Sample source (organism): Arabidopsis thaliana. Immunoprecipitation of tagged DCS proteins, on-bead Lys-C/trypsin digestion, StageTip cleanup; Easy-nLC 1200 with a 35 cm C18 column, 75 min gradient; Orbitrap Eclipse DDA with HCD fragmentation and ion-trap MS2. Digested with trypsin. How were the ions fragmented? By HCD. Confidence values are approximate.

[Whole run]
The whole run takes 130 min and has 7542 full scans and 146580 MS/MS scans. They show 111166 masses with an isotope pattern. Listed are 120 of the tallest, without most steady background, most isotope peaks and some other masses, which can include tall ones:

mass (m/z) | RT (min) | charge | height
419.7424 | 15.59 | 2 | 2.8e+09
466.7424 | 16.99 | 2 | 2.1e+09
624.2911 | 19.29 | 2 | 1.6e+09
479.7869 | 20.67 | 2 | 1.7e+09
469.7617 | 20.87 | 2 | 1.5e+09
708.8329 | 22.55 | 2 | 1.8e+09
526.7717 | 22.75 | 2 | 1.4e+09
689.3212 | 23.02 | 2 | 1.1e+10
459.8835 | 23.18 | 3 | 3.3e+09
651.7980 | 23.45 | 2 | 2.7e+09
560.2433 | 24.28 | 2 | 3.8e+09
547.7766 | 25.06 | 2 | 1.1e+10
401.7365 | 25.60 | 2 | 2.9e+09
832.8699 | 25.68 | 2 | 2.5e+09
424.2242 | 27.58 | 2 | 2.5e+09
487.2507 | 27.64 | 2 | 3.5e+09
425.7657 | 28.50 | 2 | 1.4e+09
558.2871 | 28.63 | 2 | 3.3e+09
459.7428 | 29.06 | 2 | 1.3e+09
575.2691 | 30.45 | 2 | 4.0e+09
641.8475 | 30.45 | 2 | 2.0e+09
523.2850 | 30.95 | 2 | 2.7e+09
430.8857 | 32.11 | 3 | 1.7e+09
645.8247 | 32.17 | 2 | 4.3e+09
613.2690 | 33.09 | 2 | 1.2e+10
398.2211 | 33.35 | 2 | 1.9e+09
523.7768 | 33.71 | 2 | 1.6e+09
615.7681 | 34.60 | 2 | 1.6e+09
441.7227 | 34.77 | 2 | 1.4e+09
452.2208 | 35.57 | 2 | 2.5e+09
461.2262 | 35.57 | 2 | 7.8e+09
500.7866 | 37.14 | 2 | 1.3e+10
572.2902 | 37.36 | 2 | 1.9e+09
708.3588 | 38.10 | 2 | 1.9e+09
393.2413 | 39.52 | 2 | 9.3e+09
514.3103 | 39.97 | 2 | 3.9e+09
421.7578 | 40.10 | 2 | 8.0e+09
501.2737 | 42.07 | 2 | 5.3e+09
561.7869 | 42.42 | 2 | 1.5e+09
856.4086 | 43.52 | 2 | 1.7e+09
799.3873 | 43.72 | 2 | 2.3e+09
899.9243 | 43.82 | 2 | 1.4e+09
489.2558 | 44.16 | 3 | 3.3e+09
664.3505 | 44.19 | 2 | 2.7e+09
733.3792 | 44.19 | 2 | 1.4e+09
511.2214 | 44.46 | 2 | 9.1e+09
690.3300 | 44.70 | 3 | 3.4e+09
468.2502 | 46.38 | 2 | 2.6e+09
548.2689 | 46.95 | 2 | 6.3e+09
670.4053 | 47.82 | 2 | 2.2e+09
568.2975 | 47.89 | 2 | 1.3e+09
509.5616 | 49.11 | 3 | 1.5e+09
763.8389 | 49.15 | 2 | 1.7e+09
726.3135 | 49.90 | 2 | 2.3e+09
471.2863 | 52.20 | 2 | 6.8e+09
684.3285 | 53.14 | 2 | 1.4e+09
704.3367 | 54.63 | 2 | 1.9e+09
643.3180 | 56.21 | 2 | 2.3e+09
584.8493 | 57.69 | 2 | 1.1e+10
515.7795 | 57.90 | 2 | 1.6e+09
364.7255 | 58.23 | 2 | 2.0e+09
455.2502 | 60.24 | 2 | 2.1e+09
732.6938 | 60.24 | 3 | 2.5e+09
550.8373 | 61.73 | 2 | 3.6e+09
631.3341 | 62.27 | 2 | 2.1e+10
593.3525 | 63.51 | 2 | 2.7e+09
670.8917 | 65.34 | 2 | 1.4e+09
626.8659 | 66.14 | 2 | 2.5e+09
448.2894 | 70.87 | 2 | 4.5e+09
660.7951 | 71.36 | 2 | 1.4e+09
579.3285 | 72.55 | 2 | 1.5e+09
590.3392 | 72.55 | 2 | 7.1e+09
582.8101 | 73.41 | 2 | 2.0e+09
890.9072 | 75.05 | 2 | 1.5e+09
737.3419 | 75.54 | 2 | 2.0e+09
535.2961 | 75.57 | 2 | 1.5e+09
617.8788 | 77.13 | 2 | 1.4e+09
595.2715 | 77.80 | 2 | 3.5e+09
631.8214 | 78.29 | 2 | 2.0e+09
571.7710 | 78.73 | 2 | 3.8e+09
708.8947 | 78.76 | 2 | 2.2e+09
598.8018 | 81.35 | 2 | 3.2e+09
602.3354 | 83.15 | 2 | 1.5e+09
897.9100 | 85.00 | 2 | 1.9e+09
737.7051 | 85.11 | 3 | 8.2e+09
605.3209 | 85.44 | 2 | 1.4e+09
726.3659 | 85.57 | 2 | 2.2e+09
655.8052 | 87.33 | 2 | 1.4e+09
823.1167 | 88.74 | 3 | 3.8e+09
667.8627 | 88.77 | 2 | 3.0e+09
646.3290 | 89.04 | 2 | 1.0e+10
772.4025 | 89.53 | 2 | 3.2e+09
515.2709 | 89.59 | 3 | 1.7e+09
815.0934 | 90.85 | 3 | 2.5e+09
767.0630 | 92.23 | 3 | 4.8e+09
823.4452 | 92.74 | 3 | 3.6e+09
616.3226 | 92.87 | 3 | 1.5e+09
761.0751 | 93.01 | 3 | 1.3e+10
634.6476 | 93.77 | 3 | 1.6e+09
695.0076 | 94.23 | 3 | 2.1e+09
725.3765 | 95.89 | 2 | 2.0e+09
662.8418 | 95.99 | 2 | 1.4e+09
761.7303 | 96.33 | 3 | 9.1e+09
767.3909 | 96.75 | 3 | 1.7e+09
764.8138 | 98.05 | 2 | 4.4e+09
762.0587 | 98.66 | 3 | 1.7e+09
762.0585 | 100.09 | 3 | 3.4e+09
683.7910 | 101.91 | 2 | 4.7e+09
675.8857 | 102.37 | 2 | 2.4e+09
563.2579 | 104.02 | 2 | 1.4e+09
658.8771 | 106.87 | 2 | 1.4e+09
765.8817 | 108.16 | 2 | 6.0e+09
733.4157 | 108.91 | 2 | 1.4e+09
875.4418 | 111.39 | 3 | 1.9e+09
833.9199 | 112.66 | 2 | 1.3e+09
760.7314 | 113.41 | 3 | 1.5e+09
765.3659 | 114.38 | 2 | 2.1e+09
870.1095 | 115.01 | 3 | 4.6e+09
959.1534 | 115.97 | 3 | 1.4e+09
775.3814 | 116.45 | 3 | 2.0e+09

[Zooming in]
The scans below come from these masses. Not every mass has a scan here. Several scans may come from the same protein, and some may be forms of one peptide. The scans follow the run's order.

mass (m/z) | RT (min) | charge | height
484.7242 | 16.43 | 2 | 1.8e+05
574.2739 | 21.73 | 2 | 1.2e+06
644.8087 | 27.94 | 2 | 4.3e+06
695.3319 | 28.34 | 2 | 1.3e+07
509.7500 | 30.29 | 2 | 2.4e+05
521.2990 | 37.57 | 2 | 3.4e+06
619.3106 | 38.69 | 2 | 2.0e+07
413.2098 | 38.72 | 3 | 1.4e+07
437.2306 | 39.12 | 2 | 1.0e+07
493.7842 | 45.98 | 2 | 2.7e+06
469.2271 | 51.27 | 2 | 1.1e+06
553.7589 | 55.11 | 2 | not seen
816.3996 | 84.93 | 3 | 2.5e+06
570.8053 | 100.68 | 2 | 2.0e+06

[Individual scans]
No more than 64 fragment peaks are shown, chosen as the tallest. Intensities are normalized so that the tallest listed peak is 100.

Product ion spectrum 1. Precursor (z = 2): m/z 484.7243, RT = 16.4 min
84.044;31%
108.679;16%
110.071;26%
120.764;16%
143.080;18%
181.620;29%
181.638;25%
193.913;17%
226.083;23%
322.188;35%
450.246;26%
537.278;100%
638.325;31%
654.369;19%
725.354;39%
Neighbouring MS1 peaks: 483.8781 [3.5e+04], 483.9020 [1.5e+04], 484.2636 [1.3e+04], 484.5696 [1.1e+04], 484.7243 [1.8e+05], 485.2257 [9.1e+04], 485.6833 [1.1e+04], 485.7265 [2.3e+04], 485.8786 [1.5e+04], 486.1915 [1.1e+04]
Possible identities:
#1 ENSTSQFR	0.99
Fragment ions:
  84.04 immonium E-H2O
  226.08 b2-H2O
  322.19 y2
  450.25 y3
  537.28 y4
  638.33 y5
  725.35 y6

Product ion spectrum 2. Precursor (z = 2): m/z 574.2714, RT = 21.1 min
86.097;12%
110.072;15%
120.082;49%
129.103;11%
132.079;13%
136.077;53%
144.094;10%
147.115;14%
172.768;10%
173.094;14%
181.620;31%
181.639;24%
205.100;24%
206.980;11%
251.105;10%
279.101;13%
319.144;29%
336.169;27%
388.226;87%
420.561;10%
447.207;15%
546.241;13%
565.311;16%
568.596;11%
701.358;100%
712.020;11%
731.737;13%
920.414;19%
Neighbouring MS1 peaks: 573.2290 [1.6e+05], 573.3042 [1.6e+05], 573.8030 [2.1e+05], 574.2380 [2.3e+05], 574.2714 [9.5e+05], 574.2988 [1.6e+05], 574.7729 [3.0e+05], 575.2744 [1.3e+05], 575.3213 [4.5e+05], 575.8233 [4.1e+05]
Possible identities:
#1 FGNQPTDPSGK	0.99
Fragment ions:
  120.08 immonium F
  129.10 y1-H2O
  147.12 y1
  205.10 b2
  319.14 b3
  388.23 y4
  447.21 b4
  701.36 y7

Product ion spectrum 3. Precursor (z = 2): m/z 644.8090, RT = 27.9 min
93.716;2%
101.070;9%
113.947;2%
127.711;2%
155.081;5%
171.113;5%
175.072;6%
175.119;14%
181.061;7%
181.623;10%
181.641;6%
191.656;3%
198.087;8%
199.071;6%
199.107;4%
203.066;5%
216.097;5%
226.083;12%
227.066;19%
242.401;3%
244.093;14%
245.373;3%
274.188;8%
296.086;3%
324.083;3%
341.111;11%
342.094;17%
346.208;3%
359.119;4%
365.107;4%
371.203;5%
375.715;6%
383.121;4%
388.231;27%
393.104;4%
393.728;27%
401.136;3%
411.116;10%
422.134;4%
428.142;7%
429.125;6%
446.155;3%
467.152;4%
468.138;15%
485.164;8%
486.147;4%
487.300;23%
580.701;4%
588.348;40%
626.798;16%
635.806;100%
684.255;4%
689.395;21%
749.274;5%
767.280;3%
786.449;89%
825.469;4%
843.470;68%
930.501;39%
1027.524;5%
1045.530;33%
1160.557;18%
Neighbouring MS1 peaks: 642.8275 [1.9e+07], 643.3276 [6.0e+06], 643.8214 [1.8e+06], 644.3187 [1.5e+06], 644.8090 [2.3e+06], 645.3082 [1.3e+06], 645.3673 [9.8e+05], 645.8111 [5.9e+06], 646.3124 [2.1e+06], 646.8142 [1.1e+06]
Possible identities:
#1 QDDSGPTTVNVR	0.99
Fragment ions:
  101.07 a1
  155.08 int. GP
  171.11 int. PT-CO
  175.07 int. DS-CO
  175.12 y1
  199.11 int. PT
  203.07 int. DS
  216.10 a2
  226.08 b2-H2O
  227.07 b2-NH3
  244.09 b2
  274.19 y2
  341.11 b3-H2O
  342.09 b3-NH3
  359.12 b3
  371.20 y3-NH3
  388.23 y3
  393.73 y7²⁺
  428.14 b4-H2O
  429.13 b4-NH3
  446.16 b4
  485.16 b5-H2O
  486.15 b5-NH3
  487.30 y4
  588.35 y5
  635.81 parent-H2O²⁺
  684.26 b7-NH3
  689.40 y6
  786.45 y7
  843.47 y8
  930.50 y9
  1027.52 y10-H2O
  1045.53 y10
  1160.56 y11

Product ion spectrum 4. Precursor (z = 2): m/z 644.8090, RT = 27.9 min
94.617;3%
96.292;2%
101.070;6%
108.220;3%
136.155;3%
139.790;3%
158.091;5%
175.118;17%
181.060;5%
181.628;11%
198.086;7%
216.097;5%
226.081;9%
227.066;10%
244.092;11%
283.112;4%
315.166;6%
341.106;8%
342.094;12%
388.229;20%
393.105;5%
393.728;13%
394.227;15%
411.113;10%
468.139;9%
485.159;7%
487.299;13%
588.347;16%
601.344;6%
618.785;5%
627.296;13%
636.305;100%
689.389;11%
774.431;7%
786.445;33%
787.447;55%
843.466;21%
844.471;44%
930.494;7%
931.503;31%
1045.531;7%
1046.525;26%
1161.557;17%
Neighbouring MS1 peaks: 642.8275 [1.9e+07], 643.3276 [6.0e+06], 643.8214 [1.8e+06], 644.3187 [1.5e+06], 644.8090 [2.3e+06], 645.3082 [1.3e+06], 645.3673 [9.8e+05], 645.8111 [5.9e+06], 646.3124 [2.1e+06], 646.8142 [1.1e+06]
Same precursor as scan 3 and at about the same time. Recurring here: scan 3's y4, y5, y6, y7, y7²⁺, y8, y9 and y10.
Possible identities:
#1 QDDSGPTTVNVR	0.99
Fragment ions:
  101.07 a1
  158.09 y1-NH3
  175.12 y1
  216.10 a2
  226.08 b2-H2O
  227.07 b2-NH3
  244.09 b2
  315.17 int. TVN
  341.11 b3-H2O
  342.09 b3-NH3
  388.23 y3
  393.73 y7²⁺
  485.16 b5-H2O
  487.30 y4
  588.35 y5
  636.31 parent-NH3²⁺
  689.39 y6
  786.45 y7
  843.47 y8
  930.49 y9
  1045.53 y10

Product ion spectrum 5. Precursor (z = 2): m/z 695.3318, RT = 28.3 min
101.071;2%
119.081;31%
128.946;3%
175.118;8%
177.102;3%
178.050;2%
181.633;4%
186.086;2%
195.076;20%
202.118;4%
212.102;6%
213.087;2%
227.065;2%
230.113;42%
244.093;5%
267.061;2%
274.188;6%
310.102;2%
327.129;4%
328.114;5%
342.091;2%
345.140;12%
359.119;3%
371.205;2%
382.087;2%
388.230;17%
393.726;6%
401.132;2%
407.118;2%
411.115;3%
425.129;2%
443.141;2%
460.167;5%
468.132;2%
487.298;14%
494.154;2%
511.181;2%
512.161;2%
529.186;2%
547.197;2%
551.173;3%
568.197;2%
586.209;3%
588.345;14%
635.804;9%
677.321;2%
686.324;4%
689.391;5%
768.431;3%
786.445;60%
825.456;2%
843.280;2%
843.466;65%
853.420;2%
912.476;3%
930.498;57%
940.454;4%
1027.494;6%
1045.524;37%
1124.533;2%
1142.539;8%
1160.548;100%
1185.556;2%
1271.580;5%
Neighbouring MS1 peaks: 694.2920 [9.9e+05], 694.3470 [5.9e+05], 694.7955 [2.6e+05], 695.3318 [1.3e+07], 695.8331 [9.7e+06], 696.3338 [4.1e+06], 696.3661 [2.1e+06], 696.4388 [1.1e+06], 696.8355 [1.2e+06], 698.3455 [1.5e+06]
Compared with scan 3, the neutral mass is about 101.05 Da heavier. Recurring here: that scan's y5, y6, y7, y7²⁺, y8, y9, y10 and y11. Shifted by that mass: scan 3's b2 to 345.14 (b3 here), b3 to 460.17 (b4 here), b4 to 547.20 (b5 here).
Possible identities:
#1 TQDDSGPTTVNVR	0.99
Fragment ions:
  101.07 immonium Q
  175.12 y1
  202.12 a2
  212.10 b2-H2O
  213.09 b2-NH3
  230.11 b2
  244.09 int. QD
  274.19 y2
  327.13 b3-H2O
  328.11 b3-NH3
  345.14 b3
  359.12 int. QDD
  371.21 y3-NH3
  388.23 y3
  393.73 y7²⁺
  443.14 b4-NH3
  460.17 b4
  487.30 y4
  529.19 b5-H2O
  547.20 b5
  586.21 b6-H2O
  588.35 y5
  635.80 y12-H2O²⁺
  686.32 parent-H2O²⁺
  689.39 y6
  768.43 y7-H2O
  786.45 y7
  825.46 y8-H2O
  843.47 y8
  930.50 y9
  1045.52 y10
  1142.54 y11-H2O
  1160.55 y11
  1271.58 y12-NH3

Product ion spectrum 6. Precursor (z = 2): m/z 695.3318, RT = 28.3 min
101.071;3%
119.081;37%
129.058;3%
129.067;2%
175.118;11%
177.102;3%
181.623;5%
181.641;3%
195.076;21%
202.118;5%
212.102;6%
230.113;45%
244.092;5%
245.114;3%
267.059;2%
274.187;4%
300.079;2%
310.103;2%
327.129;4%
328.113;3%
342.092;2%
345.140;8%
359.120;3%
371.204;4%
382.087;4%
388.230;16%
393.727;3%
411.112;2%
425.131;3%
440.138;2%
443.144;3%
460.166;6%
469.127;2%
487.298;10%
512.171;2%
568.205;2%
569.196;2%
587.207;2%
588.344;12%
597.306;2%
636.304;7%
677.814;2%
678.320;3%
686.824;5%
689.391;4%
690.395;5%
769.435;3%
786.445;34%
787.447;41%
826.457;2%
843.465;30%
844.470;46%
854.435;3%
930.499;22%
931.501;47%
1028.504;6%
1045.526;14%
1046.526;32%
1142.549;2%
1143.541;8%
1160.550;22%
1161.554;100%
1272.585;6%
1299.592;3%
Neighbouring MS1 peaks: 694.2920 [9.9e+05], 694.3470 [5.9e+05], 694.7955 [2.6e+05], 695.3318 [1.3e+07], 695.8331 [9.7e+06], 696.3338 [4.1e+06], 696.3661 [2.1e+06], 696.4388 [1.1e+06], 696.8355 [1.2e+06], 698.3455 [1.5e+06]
Same precursor as scan 5 and at about the same time. The peaks in common include that scan's y5, y6, y7, y7²⁺, y8, y9, y10 and y11.
Possible identities:
#1 TQDDSGPTTVNVR	0.99
Fragment ions:
  101.07 immonium Q
  175.12 y1
  202.12 a2
  212.10 b2-H2O
  230.11 b2
  244.09 int. QD
  274.19 y2
  327.13 b3-H2O
  328.11 b3-NH3
  345.14 b3
  359.12 int. QDD
  371.20 y3-NH3
  388.23 y3
  393.73 y7²⁺
  443.14 b4-NH3
  460.17 b4
  487.30 y4
  588.34 y5
  686.82 parent-NH3²⁺
  689.39 y6
  786.45 y7
  843.47 y8
  930.50 y9
  1028.50 y10-NH3
  1045.53 y10
  1142.55 y11-H2O
  1160.55 y11

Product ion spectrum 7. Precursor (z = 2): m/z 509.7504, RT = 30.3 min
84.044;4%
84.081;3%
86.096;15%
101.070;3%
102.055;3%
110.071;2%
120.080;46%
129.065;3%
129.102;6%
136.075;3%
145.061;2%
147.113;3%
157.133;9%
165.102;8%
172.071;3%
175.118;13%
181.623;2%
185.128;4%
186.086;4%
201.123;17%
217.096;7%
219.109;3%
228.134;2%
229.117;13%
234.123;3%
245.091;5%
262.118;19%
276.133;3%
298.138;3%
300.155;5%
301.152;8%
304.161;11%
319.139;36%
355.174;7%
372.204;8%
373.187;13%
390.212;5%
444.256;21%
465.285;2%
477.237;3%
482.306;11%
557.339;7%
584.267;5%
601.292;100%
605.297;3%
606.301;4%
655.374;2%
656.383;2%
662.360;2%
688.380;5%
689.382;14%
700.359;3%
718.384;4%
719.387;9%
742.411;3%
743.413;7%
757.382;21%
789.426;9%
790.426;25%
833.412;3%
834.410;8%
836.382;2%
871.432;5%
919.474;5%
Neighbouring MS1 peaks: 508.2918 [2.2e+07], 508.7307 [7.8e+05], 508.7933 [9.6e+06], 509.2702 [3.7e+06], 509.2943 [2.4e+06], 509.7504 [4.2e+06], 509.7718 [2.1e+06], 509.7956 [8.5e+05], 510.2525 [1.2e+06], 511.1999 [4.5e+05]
Possible identities:
#1 FNGVPAEER	0.99
Fragment ions:
  84.04 immonium E-H2O
  102.06 immonium E
  120.08 immonium F
  172.07 int. NG
  175.12 y1
  234.12 a2
  245.09 b2-NH3
  262.12 b2
  298.14 int. PAE
  301.15 y5²⁺
  304.16 y2
  319.14 b3
  584.27 y5-NH3
  601.29 y5
  700.36 y6
  757.38 y7
  871.43 y8

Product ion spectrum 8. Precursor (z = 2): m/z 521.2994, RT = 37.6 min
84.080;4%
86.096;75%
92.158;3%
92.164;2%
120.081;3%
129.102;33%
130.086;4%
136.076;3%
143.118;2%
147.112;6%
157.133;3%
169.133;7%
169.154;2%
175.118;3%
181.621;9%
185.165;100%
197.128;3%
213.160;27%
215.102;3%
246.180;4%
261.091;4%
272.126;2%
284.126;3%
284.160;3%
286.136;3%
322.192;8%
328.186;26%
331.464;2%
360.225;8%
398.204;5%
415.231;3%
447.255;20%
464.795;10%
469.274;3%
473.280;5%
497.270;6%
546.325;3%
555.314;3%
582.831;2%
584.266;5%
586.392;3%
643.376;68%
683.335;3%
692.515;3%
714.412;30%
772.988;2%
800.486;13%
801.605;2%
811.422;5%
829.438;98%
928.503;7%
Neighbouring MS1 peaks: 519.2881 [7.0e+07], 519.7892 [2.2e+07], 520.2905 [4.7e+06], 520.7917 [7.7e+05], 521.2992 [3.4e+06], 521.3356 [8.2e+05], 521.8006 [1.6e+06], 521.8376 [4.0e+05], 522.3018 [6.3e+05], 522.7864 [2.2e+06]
Possible identities:
#1 LVDAPVSGGVK	0.99
Fragment ions:
  84.08 immonium K-NH3
  86.10 immonium L/I
  129.10 y1-H2O
  130.09 y1-NH3
  147.11 y1
  169.13 int. PV-CO
  185.17 a2
  197.13 int. PV
  213.16 b2
  215.10 int. VD
  246.18 y2
  284.13 int. DAP
  284.16 int. PVS
  322.19 y7²⁺
  328.19 b3
  360.23 y4
  398.20 int. PVSGG
  447.26 y5
  497.27 int. PVSGGV
  546.33 y6
  643.38 y7
  714.41 y8
  811.42 y9-H2O
  829.44 y9
  928.50 y10

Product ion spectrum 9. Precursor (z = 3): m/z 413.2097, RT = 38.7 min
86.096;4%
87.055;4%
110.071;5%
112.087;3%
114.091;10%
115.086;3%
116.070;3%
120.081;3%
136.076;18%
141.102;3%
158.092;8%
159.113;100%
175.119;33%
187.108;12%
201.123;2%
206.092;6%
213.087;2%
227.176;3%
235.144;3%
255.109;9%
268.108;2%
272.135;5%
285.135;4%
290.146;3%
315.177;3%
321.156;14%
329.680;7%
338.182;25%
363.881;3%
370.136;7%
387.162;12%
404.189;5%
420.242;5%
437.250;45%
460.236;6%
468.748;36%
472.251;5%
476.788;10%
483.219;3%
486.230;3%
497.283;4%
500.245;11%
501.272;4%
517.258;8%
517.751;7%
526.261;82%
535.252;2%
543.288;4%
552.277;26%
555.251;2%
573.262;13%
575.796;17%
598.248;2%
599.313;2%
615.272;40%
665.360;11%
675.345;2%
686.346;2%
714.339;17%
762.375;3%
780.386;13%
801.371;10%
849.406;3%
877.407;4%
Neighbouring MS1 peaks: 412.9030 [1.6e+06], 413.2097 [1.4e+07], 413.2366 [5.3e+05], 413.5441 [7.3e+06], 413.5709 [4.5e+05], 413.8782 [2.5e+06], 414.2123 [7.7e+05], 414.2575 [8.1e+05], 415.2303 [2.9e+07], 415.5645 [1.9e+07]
Possible identities:
#1 SVDRDLDVYR	0.99
Fragment ions:
  86.10 immonium L/I
  112.09 immonium R-NH3
  136.08 immonium Y
  158.09 y1-NH3
  159.11 a2
  175.12 y1
  187.11 b2
  272.14 int. DR
  321.16 y2-NH3
  338.18 y2
  387.16 int. DRD
  437.25 y3
  460.24 y7-NH3²⁺
  468.75 y7²⁺
  486.23 int. VDRD
  500.25 int. DRDL
  517.26 y8-H2O²⁺
  517.75 y8-NH3²⁺
  526.26 y8²⁺
  535.25 y4-NH3
  552.28 y4
  555.25 b5-H2O
  573.26 b5
  575.80 y9²⁺
  665.36 y5
  686.35 b6
  762.38 y6-H2O
  780.39 y6
  801.37 b7

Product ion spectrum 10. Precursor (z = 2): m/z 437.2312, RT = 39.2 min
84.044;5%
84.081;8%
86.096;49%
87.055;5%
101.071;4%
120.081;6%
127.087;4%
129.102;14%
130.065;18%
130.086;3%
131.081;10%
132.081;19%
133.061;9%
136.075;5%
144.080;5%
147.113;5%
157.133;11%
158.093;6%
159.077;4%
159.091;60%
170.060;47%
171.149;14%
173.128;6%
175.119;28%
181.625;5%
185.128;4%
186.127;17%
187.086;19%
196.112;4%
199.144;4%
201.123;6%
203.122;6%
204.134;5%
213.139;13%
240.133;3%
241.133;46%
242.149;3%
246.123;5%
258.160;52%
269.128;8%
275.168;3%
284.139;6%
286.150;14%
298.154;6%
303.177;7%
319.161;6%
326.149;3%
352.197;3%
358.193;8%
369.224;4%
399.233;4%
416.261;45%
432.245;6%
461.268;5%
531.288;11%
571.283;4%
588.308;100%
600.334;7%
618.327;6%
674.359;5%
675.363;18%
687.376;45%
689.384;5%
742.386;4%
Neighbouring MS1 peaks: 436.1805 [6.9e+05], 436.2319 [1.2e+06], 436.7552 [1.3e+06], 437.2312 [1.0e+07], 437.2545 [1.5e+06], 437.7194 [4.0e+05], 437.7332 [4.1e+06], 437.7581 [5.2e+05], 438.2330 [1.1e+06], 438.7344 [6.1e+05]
Possible identities:
#1 WVGDLQR	0.99
Fragment ions:
  84.04 immonium Q-NH3
  86.10 immonium L/I
  101.07 immonium Q
  158.09 y1-NH3
  159.09 immonium W
  175.12 y1
  242.15 int. LQ
  258.16 a2
  303.18 y2
  399.23 y3-NH3
  416.26 y3
  531.29 y4
  571.28 b5
  588.31 y5
  687.38 y6

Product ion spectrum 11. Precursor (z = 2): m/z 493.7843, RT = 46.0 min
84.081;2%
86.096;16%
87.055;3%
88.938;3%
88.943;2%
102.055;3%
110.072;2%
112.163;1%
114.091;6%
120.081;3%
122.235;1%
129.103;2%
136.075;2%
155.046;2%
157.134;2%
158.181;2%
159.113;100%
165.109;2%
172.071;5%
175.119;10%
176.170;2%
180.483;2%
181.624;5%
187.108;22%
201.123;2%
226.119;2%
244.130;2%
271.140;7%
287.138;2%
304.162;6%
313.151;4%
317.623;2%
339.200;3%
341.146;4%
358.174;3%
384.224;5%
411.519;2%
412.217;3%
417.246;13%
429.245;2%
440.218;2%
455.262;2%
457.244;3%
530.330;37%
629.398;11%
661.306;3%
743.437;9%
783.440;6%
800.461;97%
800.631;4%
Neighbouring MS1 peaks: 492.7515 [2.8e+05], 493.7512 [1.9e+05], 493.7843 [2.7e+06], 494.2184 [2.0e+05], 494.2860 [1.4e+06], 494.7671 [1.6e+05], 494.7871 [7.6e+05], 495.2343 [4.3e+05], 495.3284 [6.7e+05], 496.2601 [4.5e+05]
Possible identities:
#1 SVGNVLIER	0.99
Fragment ions:
  86.10 immonium L/I
  87.06 immonium N
  102.06 immonium E
  159.11 a2
  172.07 int. GN
  175.12 y1
  187.11 b2
  226.12 b3-H2O
  244.13 b3
  271.14 int. VGN
  287.14 y2-NH3
  304.16 y2
  341.15 b4-NH3
  358.17 b4
  384.22 int. GNVL
  417.25 y3
  429.25 a5
  440.22 b5-NH3
  457.24 b5
  530.33 y4
  629.40 y5
  743.44 y6
  783.44 y7-NH3
  800.46 y7

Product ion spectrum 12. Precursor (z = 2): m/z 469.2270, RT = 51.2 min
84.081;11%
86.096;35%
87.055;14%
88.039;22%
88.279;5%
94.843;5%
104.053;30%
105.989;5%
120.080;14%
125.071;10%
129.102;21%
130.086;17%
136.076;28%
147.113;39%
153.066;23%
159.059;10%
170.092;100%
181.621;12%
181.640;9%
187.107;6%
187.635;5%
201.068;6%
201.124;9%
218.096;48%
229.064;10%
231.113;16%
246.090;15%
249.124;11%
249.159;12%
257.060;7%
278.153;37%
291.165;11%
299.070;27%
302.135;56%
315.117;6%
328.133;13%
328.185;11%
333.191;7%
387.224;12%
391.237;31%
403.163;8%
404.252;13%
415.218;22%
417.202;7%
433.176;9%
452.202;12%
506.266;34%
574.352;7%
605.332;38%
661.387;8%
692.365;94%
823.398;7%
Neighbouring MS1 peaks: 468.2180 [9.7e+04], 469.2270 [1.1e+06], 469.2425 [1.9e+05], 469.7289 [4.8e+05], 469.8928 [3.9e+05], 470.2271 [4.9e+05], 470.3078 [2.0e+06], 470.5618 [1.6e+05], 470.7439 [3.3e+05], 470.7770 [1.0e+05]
Possible identities:
#1 NMSVDLMK	0.99
Fragment ions:
  84.08 immonium K-NH3
  86.10 immonium L/I
  87.06 a1
  88.04 immonium D
  104.05 immonium M
  129.10 y1-H2O
  130.09 y1-NH3
  147.11 y1
  187.11 int. SV
  218.10 a2
  229.06 b2-NH3
  246.09 b2
  278.15 y2
  302.14 int. SVD
  328.19 int. VDL
  391.24 y3
  415.22 int. SVDL
  433.18 int. MSVD
  506.27 y4
  605.33 y5
  692.37 y6
  823.40 y7

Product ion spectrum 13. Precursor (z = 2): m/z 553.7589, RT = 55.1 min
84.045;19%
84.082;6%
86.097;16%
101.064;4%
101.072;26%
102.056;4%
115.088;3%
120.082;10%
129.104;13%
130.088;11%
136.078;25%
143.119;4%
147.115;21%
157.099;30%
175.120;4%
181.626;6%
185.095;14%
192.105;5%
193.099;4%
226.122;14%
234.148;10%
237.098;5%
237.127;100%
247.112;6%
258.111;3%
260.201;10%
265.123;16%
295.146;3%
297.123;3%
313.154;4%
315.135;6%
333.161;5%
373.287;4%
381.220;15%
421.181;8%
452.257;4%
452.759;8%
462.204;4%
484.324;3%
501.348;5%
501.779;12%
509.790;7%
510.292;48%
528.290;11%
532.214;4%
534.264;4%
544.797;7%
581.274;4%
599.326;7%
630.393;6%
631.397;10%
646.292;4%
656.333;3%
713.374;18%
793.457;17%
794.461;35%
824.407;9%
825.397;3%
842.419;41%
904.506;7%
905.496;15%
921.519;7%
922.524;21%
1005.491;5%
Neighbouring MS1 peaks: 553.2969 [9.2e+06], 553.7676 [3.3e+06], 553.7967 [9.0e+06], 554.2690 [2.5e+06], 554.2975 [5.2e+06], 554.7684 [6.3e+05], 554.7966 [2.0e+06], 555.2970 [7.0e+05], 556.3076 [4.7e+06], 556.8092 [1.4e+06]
Possible identities:
#1 TYENAFFSK	0.99
Fragment ions:
  84.05 immonium E-H2O
  84.08 immonium K-NH3
  102.06 immonium E
  120.08 immonium F
  129.10 y1-H2O
  130.09 y1-NH3
  136.08 immonium Y
  147.12 y1
  234.15 y2
  237.13 a2
  247.11 b2-H2O
  265.12 b2
  297.12 int. ENA-H2O
  315.14 int. ENA
  333.16 int. NAF
  381.22 y3
  462.20 int. ENAF
  528.29 y4
  599.33 y5
  713.37 y6
  824.41 y7-H2O
  825.40 y7-NH3
  842.42 y7
  1005.49 y8
Probable co-eluting peptide: SPQYEQLLK (2+), giving b2 185.10, y2 260.20, b3 313.15, y3 373.29, y4 501.35, y5 630.39, y6 793.46, y7 921.52

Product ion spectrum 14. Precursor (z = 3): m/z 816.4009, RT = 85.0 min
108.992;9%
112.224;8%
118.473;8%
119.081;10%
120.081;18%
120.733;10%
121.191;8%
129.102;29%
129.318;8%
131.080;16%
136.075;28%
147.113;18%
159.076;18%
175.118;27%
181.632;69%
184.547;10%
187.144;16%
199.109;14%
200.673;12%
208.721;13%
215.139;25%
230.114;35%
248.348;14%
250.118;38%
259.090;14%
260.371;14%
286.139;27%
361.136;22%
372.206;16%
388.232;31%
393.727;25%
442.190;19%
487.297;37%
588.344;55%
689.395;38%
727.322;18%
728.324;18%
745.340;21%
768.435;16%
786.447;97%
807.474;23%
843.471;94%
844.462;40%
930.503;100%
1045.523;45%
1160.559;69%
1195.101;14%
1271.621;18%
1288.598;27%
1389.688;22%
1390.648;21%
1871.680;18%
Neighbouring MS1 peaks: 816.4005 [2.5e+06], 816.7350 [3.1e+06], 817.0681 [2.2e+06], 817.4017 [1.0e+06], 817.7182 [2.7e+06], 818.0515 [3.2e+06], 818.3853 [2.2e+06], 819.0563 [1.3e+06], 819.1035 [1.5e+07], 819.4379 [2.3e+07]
Relative to scan 5, the neutral mass is about 1057.53 Da heavier. The peaks in common include scan 5's y5, y6, y7, y7²⁺, y8, y9, y10 and y11.
Possible identities:
#1 GTSDVEGVVTLTQDDSGPTTVNVR	0.99
Fragment ions:
  131.08 a2
  159.08 b2
  175.12 y1
  187.14 int. TL-CO
  199.11 int. PT
  215.14 int. TL
  230.11 int. TQ
  286.14 int. VEG
  361.14 b4
  388.23 y3
  393.73 y7²⁺
  442.19 b5-H2O
  487.30 y4
  588.34 y5
  689.40 y6
  727.32 b8-H2O
  745.34 b8
  768.44 y7-H2O
  786.45 y7
  843.47 y8
  930.50 y9
  1045.52 y10
  1160.56 y11
  1288.60 y12
  1389.69 y13

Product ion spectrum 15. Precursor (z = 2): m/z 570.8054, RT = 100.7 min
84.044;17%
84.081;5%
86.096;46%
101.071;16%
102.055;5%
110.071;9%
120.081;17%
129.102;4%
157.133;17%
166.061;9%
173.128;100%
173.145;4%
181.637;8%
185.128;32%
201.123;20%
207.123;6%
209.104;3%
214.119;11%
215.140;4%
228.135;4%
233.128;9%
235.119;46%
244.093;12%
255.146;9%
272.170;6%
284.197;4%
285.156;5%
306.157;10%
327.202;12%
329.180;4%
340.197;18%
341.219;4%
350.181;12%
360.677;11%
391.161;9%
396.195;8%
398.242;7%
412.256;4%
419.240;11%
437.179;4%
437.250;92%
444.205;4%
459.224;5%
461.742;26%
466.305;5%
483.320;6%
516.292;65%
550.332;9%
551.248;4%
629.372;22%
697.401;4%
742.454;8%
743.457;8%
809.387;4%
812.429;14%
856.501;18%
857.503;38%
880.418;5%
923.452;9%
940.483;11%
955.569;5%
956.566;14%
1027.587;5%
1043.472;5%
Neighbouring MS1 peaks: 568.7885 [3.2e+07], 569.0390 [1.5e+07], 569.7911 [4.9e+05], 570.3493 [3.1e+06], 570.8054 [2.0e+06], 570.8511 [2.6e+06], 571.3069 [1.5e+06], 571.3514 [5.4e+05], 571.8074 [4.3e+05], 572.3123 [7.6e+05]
Possible identities:
#1 SIQDFIPHAL	0.99
Fragment ions:
  84.04 immonium Q-NH3
  86.10 immonium L/I
  101.07 immonium Q
  110.07 immonium H
  120.08 immonium F
  173.13 a2
  185.13 y2-H2O
  201.12 b2
  207.12 int. PH-CO
  209.10 int. HA
  235.12 int. PH
  244.09 int. QD
  306.16 int. PHA
  329.18 b3
  340.20 y3
  391.16 int. QDF
  419.24 y4-H2O
  437.25 y4
  444.21 b4
  461.74 y8-H2O²⁺
  550.33 y5
  697.40 y6
  812.43 y7
  923.45 y8-NH3
  940.48 y8

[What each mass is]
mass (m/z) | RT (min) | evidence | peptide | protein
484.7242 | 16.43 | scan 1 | ENSTSQFR | RHIP1
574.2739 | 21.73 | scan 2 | FGNQPTDPSGK | CCR4-2
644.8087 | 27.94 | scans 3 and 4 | QDDSGPTTVNVR | CSD2
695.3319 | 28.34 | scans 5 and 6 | TQDDSGPTTVNVR | CSD2
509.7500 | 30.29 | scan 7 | FNGVPAEER | Coatomer subunit zeta (A0A7G2DVM6)
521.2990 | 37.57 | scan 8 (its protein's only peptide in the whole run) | LVDAPVSGGVK | T10O22.24 (Q9LM23) (rests on one peptide)
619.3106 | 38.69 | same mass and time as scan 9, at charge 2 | SVDRDLDVYR | THF1
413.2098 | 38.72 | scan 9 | SVDRDLDVYR | THF1
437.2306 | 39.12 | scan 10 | WVGDLQR | RHIP1
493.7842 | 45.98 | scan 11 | SVGNVLIER | Coatomer subunit zeta (A0A7G2DVM6)
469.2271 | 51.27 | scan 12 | NMSVDLMK | RHIP1
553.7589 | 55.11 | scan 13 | TYENAFFSK | RHIP1
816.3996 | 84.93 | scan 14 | GTSDVEGVVTLTQDDSGPTTVNVR | CSD2
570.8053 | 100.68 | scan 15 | SIQDFIPHAL | RHIP1

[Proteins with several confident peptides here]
- Scans 1, 10, 12, 13 and 15: 5 peptides of RGS1-HXK1-interacting protein 1 (RHIP1, Q84K90). These scans cover residues 47-53, 71-88, 93-101 and 161-168 of its 263 residues.
- Scans 3, 4, 5, 6 and 14: 3 peptides of Superoxide dismutase [Cu-Zn] 2, chloroplastic (CSD2, O78310). These scans cover residues 73-96 of its 216 residues.
- Scans 7 and 11: 2 peptides of Coatomer subunit zeta (AT9943_LOCUS1327, A0A7G2DVM6). These scans cover residues 49-66 of its 186 residues.